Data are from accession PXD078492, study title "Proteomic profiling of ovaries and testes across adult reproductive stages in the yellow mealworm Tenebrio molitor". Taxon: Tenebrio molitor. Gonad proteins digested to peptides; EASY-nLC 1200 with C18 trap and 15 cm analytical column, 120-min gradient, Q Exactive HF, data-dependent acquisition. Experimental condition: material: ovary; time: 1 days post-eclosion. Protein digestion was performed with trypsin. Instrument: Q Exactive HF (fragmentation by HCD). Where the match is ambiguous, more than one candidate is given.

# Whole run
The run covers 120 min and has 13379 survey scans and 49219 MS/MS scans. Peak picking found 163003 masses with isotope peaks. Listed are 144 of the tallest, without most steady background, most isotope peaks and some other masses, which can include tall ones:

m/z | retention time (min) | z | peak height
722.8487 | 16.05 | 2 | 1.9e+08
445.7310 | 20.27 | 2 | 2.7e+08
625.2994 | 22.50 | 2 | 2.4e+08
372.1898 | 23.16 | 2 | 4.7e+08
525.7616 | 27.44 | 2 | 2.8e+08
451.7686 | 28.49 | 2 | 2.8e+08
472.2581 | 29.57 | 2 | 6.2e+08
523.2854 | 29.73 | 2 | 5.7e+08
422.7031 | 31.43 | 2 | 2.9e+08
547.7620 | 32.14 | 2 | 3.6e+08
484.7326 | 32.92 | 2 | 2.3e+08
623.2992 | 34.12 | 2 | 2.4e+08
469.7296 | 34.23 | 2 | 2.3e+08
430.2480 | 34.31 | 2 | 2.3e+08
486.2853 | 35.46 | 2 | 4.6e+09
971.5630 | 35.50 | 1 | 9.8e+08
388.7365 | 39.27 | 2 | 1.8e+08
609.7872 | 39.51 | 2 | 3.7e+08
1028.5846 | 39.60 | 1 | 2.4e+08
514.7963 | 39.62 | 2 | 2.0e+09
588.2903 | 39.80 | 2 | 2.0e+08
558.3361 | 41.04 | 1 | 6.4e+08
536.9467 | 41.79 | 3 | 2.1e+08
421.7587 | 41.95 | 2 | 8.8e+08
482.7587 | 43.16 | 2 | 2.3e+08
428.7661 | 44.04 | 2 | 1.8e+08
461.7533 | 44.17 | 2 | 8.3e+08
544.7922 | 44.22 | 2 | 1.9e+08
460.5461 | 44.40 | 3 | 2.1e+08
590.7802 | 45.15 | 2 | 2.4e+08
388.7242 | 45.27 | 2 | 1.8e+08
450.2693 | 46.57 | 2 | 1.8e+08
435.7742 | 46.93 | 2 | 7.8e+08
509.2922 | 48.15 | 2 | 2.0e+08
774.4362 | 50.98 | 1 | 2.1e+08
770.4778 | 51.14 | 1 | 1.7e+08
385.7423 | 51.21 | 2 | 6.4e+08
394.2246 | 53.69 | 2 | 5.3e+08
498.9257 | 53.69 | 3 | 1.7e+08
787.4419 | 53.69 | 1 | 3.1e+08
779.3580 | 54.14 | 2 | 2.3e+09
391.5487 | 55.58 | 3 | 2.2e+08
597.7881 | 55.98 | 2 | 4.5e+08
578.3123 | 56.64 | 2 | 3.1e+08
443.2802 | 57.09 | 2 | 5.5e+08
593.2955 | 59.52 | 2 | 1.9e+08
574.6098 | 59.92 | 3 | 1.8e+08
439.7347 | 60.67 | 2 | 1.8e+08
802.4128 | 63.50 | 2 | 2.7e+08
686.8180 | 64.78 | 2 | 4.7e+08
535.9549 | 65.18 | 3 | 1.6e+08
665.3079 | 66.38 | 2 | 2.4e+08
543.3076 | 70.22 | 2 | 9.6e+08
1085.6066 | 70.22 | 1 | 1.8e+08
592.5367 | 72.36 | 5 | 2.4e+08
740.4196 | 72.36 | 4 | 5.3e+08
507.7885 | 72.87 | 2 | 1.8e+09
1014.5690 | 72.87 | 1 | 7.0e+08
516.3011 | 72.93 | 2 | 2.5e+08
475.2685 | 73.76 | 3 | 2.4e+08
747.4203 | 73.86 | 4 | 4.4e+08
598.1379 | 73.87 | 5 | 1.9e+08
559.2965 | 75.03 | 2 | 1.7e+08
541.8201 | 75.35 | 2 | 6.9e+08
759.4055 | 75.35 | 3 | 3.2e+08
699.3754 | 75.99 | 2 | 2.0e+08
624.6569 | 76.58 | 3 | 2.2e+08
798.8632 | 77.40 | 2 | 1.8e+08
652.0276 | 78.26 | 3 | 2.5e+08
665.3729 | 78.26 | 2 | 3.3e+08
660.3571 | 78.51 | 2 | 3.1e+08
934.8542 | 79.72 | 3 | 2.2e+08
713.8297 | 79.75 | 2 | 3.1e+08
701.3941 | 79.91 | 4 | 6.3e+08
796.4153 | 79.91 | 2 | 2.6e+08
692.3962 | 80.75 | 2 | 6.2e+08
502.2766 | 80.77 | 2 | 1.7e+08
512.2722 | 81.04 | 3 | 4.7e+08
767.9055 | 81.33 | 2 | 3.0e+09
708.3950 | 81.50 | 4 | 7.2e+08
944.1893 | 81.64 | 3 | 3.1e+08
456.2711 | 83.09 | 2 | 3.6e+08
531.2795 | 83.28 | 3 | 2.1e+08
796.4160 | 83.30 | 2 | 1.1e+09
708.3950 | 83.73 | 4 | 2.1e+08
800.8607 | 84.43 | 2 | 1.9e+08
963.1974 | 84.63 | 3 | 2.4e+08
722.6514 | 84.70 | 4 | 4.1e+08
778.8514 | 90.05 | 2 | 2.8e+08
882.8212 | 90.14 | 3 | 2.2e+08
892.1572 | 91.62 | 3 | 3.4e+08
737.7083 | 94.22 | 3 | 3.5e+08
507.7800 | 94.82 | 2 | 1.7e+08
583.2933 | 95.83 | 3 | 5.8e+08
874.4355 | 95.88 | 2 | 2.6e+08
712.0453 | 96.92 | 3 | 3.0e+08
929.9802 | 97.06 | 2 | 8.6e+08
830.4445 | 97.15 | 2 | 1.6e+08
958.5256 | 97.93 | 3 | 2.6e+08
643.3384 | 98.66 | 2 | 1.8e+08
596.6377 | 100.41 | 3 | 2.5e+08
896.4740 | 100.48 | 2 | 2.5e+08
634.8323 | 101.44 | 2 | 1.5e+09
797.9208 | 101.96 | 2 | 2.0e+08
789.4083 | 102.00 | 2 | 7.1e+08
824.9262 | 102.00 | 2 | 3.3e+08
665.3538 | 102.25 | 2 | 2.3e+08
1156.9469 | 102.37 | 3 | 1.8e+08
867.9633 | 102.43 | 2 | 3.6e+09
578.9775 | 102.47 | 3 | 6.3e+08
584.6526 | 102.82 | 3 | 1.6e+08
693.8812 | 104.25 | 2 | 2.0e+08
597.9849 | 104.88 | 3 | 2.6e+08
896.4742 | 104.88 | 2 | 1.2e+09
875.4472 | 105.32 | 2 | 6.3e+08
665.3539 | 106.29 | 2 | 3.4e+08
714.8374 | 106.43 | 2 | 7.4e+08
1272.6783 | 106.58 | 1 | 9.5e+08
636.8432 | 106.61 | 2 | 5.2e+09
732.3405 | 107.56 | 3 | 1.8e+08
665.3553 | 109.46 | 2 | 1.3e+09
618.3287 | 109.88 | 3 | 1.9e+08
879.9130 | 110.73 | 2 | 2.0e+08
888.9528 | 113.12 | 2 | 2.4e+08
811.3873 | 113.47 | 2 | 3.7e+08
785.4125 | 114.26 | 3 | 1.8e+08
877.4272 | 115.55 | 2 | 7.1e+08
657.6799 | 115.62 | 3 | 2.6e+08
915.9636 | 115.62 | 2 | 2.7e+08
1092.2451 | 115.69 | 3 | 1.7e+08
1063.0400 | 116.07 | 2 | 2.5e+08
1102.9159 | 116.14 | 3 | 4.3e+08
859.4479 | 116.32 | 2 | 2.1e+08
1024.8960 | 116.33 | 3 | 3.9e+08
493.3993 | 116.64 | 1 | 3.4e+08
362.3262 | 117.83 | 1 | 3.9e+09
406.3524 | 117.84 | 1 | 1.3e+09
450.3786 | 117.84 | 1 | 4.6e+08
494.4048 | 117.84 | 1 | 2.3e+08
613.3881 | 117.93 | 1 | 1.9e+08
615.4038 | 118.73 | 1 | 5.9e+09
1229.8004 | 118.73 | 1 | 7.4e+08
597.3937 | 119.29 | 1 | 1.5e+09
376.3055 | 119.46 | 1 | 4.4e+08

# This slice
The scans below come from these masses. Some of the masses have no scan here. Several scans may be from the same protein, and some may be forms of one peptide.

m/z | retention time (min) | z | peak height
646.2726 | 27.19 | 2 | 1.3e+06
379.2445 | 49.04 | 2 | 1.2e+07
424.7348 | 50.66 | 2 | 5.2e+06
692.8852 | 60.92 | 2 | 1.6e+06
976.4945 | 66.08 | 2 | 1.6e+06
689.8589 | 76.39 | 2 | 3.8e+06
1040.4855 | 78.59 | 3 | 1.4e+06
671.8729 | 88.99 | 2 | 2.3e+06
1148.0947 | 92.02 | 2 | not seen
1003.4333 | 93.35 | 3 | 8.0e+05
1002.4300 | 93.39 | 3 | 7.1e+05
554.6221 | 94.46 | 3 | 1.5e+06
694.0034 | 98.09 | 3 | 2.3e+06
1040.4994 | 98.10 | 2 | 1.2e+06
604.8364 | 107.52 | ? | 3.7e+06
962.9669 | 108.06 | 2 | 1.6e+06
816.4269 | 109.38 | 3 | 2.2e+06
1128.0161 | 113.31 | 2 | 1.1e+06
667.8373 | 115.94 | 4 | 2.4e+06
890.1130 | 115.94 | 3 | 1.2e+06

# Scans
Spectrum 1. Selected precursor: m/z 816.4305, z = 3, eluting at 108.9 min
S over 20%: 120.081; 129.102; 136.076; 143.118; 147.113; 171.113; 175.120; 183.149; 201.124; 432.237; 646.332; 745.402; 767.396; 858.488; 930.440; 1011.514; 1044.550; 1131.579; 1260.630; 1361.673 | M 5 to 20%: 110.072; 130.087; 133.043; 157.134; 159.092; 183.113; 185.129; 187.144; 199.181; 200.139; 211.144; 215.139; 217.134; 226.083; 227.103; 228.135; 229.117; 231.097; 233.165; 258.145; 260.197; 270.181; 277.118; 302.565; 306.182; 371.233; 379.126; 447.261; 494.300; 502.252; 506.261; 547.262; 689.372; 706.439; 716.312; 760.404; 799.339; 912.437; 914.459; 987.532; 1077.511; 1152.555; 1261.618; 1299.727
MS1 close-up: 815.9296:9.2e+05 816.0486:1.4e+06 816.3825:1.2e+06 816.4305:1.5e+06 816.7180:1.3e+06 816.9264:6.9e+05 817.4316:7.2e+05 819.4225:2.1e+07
Best hit: no reliable match

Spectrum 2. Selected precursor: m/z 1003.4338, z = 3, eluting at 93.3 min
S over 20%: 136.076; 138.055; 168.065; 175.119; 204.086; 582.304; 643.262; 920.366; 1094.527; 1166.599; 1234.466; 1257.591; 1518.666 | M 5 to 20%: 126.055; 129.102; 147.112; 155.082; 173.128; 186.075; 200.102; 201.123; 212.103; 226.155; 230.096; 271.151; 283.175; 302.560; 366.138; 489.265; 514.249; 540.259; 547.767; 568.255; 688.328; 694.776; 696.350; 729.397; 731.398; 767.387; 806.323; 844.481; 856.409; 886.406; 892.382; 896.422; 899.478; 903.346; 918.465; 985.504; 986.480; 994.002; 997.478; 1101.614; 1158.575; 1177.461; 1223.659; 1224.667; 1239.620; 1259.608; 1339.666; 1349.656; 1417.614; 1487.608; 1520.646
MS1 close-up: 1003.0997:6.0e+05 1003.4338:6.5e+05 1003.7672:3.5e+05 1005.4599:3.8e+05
Best hit: RNPC(+57.02)DYNPC(+57.02)GPGVTC(+57.02)YPTEANPFYR via the M+3 peak
Match confidence: 0.99
Protein: Luciferin 4-monooxygenase (GEV33_008023, A0A8J6HIL4)
Fragment matches:
mz,ion
136.076,imm Y
155.082,GP internal
173.128,VT-CO internal
175.119,y(1)
201.123,VT internal
212.103,NP internal
271.151,b(2)
547.767,y(9)(2+)
568.255,PC(+57.02)GPGV internal
582.304,y(4)
643.262,b(5)
694.776,b(12)(2+)
696.350,y(5)
767.387,y(6)
806.323,b(6)
886.406,y(15)(2+)
896.422,y(7)
903.346,b(7)-NH3
920.366,b(7)
997.478,y(8)
1094.527,y(9)
1177.461,b(9)
1234.466,b(10)
1257.591,y(10)
1417.614,y(11)
1487.608,b(13)
1518.666,y(12)

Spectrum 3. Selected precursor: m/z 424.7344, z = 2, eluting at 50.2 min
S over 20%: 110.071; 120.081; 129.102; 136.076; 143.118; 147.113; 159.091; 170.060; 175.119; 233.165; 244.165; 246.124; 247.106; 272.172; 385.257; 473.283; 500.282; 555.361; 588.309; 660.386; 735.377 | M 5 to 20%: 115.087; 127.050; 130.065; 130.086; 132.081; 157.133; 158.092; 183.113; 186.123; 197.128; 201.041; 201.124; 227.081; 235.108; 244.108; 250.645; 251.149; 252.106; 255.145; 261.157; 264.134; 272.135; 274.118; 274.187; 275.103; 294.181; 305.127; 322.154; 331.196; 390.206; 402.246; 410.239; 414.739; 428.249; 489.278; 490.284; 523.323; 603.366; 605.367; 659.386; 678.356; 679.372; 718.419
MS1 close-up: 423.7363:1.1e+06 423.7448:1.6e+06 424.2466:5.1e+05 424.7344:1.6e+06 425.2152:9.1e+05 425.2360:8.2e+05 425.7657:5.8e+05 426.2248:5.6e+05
Best hit: LFDAINR
Match confidence: 0.98
Protein: Luciferin 4-monooxygenase (GEV33_008023, A0A8J6HIL4)
Fragment matches:
mz,ion
120.081,imm F
158.092,y(1)-NH3
175.119,y(1)
233.165,a(2)
261.157,b(2)
272.135,y(2)-NH3
402.246,y(3)
473.283,y(4)
588.309,y(5)
735.377,y(6)

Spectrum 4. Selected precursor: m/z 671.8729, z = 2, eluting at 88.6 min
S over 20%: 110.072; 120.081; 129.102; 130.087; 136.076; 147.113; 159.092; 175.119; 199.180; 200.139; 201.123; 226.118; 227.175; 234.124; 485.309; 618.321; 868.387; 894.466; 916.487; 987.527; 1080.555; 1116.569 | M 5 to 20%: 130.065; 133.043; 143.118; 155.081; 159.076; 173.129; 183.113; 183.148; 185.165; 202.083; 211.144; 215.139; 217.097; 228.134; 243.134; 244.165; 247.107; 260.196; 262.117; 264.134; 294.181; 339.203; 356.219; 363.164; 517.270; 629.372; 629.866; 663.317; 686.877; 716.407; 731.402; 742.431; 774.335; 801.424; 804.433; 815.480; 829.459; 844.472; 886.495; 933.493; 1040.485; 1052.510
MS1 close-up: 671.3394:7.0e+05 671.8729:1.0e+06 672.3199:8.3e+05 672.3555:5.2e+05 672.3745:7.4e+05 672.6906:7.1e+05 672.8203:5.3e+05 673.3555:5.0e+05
Best hit: LLEASSAWPQIK
Match confidence: 0.99
Protein: Dipeptidyl peptidase 3 (GEV33_011931, A0A8J6HBS4)
Fragment matches:
mz,ion
129.102,y(1)-H2O
130.087,y(1)-NH3
147.113,y(1)
159.092,imm W
199.180,a(2)
227.175,b(2)
260.196,y(2)
339.203,PQI internal
356.219,b(3)
485.309,y(4)
742.431,y(6)
829.459,y(7)
916.487,y(8)
987.527,y(9)
1116.569,y(10)

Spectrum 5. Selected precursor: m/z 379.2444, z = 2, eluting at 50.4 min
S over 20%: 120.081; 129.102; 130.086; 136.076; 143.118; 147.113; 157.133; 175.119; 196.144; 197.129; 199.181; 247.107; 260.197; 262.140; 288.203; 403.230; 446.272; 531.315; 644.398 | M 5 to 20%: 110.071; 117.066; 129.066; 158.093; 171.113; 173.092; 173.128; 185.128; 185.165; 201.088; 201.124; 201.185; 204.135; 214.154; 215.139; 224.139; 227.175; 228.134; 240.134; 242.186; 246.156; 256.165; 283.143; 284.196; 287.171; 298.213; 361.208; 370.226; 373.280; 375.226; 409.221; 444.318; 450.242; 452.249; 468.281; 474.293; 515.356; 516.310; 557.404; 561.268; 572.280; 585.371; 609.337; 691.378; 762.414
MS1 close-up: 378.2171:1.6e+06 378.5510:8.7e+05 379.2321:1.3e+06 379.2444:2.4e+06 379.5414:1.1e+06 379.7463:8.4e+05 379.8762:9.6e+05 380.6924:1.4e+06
Best hit: LGLIVDK
Match confidence: 0.75
Could also be: LLGVIDK 0.15
The evidence is split between these peptides.
Protein: Reticulocalbin-3 (GEV33_013324, A0A8J6L2S1), if the peptide is right
Fragment matches, assuming the first:
mz,ion
129.102,y(1)-H2O
130.086,y(1)-NH3
143.118,a(2)
147.113,y(1)
171.113,b(2)
262.140,y(2)
284.196,b(3)
361.208,y(3)
474.293,y(4)
644.398,y(6)

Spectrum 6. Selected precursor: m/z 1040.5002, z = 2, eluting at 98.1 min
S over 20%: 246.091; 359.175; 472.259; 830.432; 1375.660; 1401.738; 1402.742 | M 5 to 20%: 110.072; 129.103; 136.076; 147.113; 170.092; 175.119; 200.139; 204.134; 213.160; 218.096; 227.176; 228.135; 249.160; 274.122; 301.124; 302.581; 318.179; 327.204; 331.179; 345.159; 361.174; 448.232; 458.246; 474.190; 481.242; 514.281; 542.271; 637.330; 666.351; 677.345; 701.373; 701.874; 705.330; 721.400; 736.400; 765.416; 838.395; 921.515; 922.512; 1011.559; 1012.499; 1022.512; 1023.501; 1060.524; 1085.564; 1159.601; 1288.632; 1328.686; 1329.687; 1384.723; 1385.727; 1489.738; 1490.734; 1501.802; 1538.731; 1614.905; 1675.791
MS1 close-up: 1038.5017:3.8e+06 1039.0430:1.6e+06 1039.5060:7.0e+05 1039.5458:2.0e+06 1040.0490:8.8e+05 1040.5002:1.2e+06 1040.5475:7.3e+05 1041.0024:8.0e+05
Best hit: LYQHYSEVTEPWVSWR
Match confidence: 0.99
Protein: Dipeptidyl peptidase 3 (GEV33_011931, A0A8J6HBS4)
Fragment matches:
mz,ion
110.072,imm H
136.076,imm Y
175.119,y(1)
249.160,a(2)
448.232,y(3)
514.281,a(4)
542.271,b(4)
677.345,a(5)
705.330,b(5)
830.432,y(6)
838.395,y(13)(2+)
1060.524,y(8)
1159.601,y(9)
1288.632,y(10)
1375.660,y(11)
1538.731,y(12)
1675.791,y(13)

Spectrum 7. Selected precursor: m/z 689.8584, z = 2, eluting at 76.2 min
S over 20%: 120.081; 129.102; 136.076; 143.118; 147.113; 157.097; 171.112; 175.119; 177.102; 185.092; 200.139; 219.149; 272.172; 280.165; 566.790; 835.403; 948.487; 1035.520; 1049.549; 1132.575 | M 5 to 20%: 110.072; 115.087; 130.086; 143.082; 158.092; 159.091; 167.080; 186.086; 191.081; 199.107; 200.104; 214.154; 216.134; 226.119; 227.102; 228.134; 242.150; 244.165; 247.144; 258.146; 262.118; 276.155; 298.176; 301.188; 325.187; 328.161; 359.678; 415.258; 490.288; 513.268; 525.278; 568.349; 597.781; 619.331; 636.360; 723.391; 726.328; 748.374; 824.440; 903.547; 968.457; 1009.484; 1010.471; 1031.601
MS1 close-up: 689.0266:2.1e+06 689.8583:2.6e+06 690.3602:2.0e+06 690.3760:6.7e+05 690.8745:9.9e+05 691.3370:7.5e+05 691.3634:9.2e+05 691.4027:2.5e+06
Best hit: FVPSISEETLEK
Match confidence: 0.99
Protein: Dipeptidyl peptidase 3 (GEV33_011931, A0A8J6HBS4)
Fragment matches:
mz,ion
120.081,imm F
129.102,y(1)-H2O
130.086,y(1)-NH3
147.113,y(1)
157.097,PS-CO internal
167.080,PS-H2O internal
185.092,PS internal
219.149,a(2)
247.144,b(2)
258.146,y(2)-H2O
276.155,y(2)
280.165,PSI-H2O internal
298.176,PSI internal
490.288,y(4)
566.790,y(10)(2+)
619.331,y(5)
748.374,y(6)
835.403,y(7)
948.487,y(8)
1035.520,y(9)
1132.575,y(10)

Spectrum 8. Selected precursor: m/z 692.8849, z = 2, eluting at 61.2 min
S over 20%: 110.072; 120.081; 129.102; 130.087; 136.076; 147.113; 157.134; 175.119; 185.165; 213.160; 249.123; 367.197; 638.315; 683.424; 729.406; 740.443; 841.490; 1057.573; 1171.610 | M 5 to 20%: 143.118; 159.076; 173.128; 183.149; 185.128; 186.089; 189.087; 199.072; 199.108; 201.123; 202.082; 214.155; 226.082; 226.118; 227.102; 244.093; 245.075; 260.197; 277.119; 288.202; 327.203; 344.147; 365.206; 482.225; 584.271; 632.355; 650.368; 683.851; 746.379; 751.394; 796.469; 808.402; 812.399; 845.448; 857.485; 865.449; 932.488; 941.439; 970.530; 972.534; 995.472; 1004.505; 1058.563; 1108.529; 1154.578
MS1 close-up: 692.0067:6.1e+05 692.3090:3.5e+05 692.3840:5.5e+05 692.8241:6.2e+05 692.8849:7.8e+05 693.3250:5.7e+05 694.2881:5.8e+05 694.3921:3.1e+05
Best hit: LVNSETGPGQILR via the M+1 peak
Match confidence: 0.99
Protein: Luciferin 4-monooxygenase (GEV33_008023, A0A8J6HIL4)
Fragment matches:
mz,ion
175.119,y(1)
185.165,a(2)
213.160,b(2)
288.202,y(2)
327.203,b(3)
683.424,y(6)
740.443,y(7)
841.490,y(8)
970.530,y(9)
1057.573,y(10)
1154.578,y(11)-NH3
1171.610,y(11)

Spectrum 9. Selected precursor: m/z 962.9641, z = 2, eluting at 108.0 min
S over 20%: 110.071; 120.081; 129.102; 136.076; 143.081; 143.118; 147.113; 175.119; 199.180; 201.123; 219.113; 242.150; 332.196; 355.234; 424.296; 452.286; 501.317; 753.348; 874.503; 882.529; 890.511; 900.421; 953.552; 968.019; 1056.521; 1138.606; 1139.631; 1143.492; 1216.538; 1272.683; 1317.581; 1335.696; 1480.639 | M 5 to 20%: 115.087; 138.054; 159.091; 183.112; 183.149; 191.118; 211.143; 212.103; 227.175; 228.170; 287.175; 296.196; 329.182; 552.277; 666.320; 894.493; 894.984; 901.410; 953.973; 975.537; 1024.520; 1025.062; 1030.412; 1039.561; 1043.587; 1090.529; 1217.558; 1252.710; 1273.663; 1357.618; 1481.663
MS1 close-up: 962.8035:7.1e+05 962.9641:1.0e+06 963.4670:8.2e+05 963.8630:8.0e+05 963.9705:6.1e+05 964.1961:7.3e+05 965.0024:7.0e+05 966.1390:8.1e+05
Best hit: AFLIYTC(+57.02)GVFSNAGNYK
Match confidence: 0.99
Protein: Dipeptidyl peptidase 3 (GEV33_011931, A0A8J6HBS4)
Fragment matches:
mz,ion
120.081,imm F
129.102,y(1)-H2O
136.076,imm Y
147.113,y(1)
191.118,a(2)
219.113,b(2)
332.196,b(3)
552.277,y(5)
666.320,y(6)
753.348,y(7)
900.421,y(8)
1216.538,y(11)
1317.581,y(12)
1480.639,y(13)

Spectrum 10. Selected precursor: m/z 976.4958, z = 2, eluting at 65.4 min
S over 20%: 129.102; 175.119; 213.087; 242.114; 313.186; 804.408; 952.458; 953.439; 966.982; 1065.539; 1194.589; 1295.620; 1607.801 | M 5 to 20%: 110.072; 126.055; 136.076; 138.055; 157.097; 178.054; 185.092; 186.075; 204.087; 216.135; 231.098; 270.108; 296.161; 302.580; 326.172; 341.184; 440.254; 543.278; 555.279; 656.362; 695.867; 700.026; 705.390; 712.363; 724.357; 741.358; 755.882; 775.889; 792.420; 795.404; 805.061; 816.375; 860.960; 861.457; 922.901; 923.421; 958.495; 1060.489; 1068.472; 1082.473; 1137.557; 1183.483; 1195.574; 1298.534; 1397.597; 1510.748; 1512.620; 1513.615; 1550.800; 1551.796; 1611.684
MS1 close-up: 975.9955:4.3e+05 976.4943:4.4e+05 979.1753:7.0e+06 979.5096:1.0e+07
Best hit: not identified

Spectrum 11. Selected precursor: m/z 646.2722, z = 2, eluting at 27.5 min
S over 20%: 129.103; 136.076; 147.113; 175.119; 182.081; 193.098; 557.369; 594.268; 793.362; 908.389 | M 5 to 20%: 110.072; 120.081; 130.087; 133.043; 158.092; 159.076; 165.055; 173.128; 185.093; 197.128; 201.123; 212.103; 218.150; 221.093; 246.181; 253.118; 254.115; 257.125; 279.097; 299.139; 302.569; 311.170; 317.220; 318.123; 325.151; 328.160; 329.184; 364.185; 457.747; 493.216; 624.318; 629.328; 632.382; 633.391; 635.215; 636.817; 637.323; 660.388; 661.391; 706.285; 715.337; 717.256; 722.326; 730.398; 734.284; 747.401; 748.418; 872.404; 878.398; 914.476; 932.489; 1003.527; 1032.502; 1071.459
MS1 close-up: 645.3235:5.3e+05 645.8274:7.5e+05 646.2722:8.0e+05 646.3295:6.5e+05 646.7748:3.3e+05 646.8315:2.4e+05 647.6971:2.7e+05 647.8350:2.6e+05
Best hit: GYYDAQTGTC(+57.02)R
Match confidence: 0.99
Protein: Luciferin 4-monooxygenase (GEV33_008023, A0A8J6HIL4)
Fragment matches:
mz,ion
133.043,imm C(cam)
136.076,imm Y
158.092,y(1)-NH3
175.119,y(1)
193.098,a(2)
221.093,b(2)
318.123,y(2)-NH3
493.216,y(4)
594.268,y(5)
722.326,y(6)
793.362,y(7)
908.389,y(8)
1071.459,y(9)

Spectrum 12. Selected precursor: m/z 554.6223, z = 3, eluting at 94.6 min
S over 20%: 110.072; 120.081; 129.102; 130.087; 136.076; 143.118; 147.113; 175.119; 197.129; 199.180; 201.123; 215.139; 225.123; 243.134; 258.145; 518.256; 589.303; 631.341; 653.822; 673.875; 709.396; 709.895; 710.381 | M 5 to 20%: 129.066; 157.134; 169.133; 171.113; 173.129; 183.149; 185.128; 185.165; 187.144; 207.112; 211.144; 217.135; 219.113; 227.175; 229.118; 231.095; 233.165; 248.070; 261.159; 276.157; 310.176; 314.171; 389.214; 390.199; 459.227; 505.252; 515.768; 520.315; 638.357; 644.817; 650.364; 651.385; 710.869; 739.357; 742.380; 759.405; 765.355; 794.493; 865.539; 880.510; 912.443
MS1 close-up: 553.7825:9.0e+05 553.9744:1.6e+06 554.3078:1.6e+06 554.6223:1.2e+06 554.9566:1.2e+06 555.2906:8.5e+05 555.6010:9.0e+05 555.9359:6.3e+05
Best hit: ELIEFIQDDDRLR
Match confidence: 0.99
Protein: ENTH domain-containing protein (GEV33_006670, A0A8J6HJK3)
Fragment matches:
mz,ion
120.081,imm F
175.119,y(1)
215.139,a(2)
225.123,b(2)-H2O
243.134,b(2)
459.227,y(7)(2+)
515.768,y(8)(2+)
589.303,y(9)(2+)
644.817,y(10)-H2O(2+)
653.822,y(10)(2+)

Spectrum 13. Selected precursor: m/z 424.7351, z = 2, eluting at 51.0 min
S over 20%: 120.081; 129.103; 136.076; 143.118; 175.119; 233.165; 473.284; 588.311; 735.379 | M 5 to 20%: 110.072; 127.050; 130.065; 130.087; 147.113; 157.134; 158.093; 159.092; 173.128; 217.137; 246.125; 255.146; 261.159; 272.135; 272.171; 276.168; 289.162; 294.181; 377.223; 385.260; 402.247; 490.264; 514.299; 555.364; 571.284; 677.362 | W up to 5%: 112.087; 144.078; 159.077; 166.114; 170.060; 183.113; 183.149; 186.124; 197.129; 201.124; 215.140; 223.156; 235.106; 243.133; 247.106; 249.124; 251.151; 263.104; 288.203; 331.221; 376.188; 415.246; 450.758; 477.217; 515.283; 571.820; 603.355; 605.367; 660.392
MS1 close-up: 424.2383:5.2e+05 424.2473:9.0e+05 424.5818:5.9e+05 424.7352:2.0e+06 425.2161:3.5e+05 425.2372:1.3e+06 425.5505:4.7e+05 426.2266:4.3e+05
Same precursor as scan 3. Shared peaks include that scan's b(2), y(1), y(3), y(4), y(5) and y(6).
Best hit: LFDAINR
Match confidence: 0.99
Protein: Luciferin 4-monooxygenase (GEV33_008023, A0A8J6HIL4)
Fragment matches:
mz,ion
112.087,imm R-NH3
120.081,imm F
158.093,y(1)-NH3
175.119,y(1)
233.165,a(2)
235.106,FD-CO internal
261.159,b(2)
263.104,FD internal
272.135,y(2)-NH3
289.162,y(2)
376.188,b(3)
402.247,y(3)
473.284,y(4)
571.284,y(5)-NH3
588.311,y(5)
735.379,y(6)

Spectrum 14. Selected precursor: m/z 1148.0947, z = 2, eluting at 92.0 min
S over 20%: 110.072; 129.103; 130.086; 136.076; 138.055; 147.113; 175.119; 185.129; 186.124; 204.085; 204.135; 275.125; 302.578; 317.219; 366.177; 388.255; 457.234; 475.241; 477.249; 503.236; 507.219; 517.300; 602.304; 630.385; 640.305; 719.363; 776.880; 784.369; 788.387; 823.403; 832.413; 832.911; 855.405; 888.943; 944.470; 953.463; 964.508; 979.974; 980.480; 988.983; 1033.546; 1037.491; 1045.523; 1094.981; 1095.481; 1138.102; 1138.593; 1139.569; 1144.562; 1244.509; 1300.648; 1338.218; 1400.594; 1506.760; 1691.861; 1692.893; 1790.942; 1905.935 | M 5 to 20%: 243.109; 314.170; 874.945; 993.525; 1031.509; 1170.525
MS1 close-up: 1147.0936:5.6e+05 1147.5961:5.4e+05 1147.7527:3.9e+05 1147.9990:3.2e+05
Best hit: unassigned

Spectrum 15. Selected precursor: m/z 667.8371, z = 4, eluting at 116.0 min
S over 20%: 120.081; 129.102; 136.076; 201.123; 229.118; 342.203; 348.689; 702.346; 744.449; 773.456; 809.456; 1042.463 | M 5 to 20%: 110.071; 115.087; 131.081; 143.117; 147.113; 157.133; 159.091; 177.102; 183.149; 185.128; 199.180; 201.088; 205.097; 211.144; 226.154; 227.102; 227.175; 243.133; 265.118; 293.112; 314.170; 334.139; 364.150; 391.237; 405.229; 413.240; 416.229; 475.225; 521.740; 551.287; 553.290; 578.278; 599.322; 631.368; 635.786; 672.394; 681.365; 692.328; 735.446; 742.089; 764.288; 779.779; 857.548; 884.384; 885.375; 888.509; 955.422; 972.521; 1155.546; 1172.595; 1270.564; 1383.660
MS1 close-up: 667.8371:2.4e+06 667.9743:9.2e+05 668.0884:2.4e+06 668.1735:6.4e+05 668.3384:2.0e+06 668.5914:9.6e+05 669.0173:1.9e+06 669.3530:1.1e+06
Best hit: FPKPEPLYEAILDLSASDEHHFI
Match confidence: 0.99
Protein: Dipeptidyl peptidase 3 (GEV33_011931, A0A8J6HBS4)
Fragment matches:
mz,ion
110.071,imm H
120.081,imm F
136.076,imm Y
157.133,AI-CO internal
183.149,PL-CO internal
185.128,AI internal
199.180,IL-CO internal
201.088,EA internal
201.123,LS internal
211.144,PL internal
226.154,PK internal
227.102,PE internal
227.175,IL internal
229.118,LD internal
265.118,YE-CO internal
293.112,YE internal
314.170,EAI internal
342.203,ILD internal
348.689,b(6)(2+)
364.150,YEA internal
405.229,b(7)(2+)
413.240,AILD internal
416.229,y(3)
521.740,y(9)(2+)
551.287,b(9)(2+)
553.290,y(4)
578.278,y(10)(2+)
599.322,b(5)
635.786,y(11)(2+)
692.328,y(12)(2+)
809.456,b(7)
884.384,y(7)
955.422,y(8)
972.521,b(8)
1042.463,y(9)
1155.546,y(10)
1172.595,b(10)
1270.564,y(11)
1383.660,y(12)

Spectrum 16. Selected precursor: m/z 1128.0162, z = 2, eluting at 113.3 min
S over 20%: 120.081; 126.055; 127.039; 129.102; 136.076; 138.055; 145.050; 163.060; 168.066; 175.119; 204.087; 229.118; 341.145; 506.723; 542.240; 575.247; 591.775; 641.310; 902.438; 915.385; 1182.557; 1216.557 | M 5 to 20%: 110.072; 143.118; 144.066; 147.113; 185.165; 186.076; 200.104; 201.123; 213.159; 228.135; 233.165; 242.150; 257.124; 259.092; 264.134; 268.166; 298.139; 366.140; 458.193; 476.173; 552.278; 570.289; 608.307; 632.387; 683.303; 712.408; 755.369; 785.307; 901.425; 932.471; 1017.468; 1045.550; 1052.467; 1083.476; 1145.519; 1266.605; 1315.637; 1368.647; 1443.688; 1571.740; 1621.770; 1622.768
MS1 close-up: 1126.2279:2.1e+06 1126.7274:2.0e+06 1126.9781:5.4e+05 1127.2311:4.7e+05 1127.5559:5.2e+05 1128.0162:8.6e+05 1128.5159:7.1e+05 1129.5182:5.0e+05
Best hit: none found

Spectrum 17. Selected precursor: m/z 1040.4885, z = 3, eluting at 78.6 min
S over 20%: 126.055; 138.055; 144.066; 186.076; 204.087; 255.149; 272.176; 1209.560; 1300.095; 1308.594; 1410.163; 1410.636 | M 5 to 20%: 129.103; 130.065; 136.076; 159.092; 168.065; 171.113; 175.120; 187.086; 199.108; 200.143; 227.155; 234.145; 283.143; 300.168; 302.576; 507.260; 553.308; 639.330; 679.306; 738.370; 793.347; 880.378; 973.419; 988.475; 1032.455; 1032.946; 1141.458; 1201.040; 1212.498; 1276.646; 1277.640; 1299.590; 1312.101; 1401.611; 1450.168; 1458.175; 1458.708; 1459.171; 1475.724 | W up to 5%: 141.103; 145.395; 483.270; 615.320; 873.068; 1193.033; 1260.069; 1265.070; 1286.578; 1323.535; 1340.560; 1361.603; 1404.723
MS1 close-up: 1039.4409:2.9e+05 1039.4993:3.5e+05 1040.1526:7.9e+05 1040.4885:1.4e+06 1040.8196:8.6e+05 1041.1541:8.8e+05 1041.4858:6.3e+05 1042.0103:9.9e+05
Best hit: unidentified

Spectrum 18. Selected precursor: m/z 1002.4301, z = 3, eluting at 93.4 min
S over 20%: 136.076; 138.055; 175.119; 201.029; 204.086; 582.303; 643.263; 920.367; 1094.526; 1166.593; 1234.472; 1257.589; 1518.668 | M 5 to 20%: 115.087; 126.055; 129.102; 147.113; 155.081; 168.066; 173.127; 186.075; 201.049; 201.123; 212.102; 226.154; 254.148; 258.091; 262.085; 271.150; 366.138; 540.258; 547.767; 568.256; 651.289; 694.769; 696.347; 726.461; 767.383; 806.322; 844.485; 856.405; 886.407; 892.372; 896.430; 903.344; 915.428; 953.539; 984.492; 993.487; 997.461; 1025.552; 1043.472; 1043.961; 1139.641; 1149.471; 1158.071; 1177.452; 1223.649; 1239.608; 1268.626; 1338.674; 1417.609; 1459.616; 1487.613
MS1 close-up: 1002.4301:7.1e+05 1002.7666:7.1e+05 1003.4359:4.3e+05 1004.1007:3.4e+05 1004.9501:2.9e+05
Best hit: RNPC(+57.02)DYNPC(+57.02)GPGVTC(+57.02)YPTEANPFYR
Match confidence: 0.99
Protein: Luciferin 4-monooxygenase (GEV33_008023, A0A8J6HIL4)
Fragment matches:
mz,ion
136.076,imm Y
155.081,GP internal
173.127,VT-CO internal
175.119,y(1)
201.123,VT internal
212.102,NP internal
254.148,PGV internal
258.091,PC(+57.02) internal
262.085,TC(+57.02) internal
271.150,b(2)
547.767,y(9)(2+)
568.256,PC(+57.02)GPGV internal
582.303,y(4)
643.263,b(5)
696.347,y(5)
767.383,y(6)
806.322,b(6)
886.407,y(15)(2+)
892.372,a(7)
896.430,y(7)
903.344,b(7)-NH3
920.367,b(7)
1094.526,y(9)
1177.452,b(9)
1234.472,b(10)
1257.589,y(10)
1417.609,y(11)
1459.616,a(13)
1487.613,b(13)
1518.668,y(12)

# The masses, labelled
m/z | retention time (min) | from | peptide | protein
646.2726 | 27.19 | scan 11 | GYYDAQTGTC(+57.02)R | Luciferin 4-monooxygenase (A0A8J6HIL4)
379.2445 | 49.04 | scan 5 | LGLIVDK (uncertain) | Reticulocalbin-3 (A0A8J6L2S1), if the peptide is right
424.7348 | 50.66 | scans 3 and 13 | LFDAINR | Luciferin 4-monooxygenase (A0A8J6HIL4)
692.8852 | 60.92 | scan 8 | LVNSETGPGQILR via the M+1 peak | Luciferin 4-monooxygenase (A0A8J6HIL4)
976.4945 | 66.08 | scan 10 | unlabelled | -
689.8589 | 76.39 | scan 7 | FVPSISEETLEK | Dipeptidyl peptidase 3 (A0A8J6HBS4)
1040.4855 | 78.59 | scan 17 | unlabelled | -
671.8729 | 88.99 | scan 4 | LLEASSAWPQIK | Dipeptidyl peptidase 3 (A0A8J6HBS4)
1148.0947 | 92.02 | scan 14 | unlabelled | -
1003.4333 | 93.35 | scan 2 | RNPC(+57.02)DYNPC(+57.02)GPGVTC(+57.02)YPTEANPFYR via the M+3 peak | Luciferin 4-monooxygenase (A0A8J6HIL4)
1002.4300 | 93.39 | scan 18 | RNPC(+57.02)DYNPC(+57.02)GPGVTC(+57.02)YPTEANPFYR | Luciferin 4-monooxygenase (A0A8J6HIL4)
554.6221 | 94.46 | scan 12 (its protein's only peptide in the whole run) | ELIEFIQDDDRLR | ENTH domain-containing protein (A0A8J6HJK3) (rests on one peptide)
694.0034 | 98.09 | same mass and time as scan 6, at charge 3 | LYQHYSEVTEPWVSWR | Dipeptidyl peptidase 3 (A0A8J6HBS4)
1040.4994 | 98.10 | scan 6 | LYQHYSEVTEPWVSWR | Dipeptidyl peptidase 3 (A0A8J6HBS4)
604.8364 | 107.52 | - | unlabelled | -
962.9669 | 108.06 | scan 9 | AFLIYTC(+57.02)GVFSNAGNYK | Dipeptidyl peptidase 3 (A0A8J6HBS4)
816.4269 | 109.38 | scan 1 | unlabelled | -
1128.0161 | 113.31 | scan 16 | unlabelled | -
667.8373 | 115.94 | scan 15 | FPKPEPLYEAILDLSASDEHHFI | Dipeptidyl peptidase 3 (A0A8J6HBS4)
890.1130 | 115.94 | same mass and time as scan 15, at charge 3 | FPKPEPLYEAILDLSASDEHHFI | Dipeptidyl peptidase 3 (A0A8J6HBS4)

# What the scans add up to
- Scans 2, 3, 8, 11, 13 and 18: 4 peptides of Luciferin 4-monooxygenase (GEV33_008023, A0A8J6HIL4). These scans cover residues 473-479, 601-625, 728-738 and 1151-1163 of its 2449 residues.
- Scans 4, 6, 7, 9 and 15: 5 peptides of Dipeptidyl peptidase 3 (GEV33_011931, A0A8J6HBS4). These scans cover residues 366-382, 389-412, 892-907 and 952-974 of its 974 residues.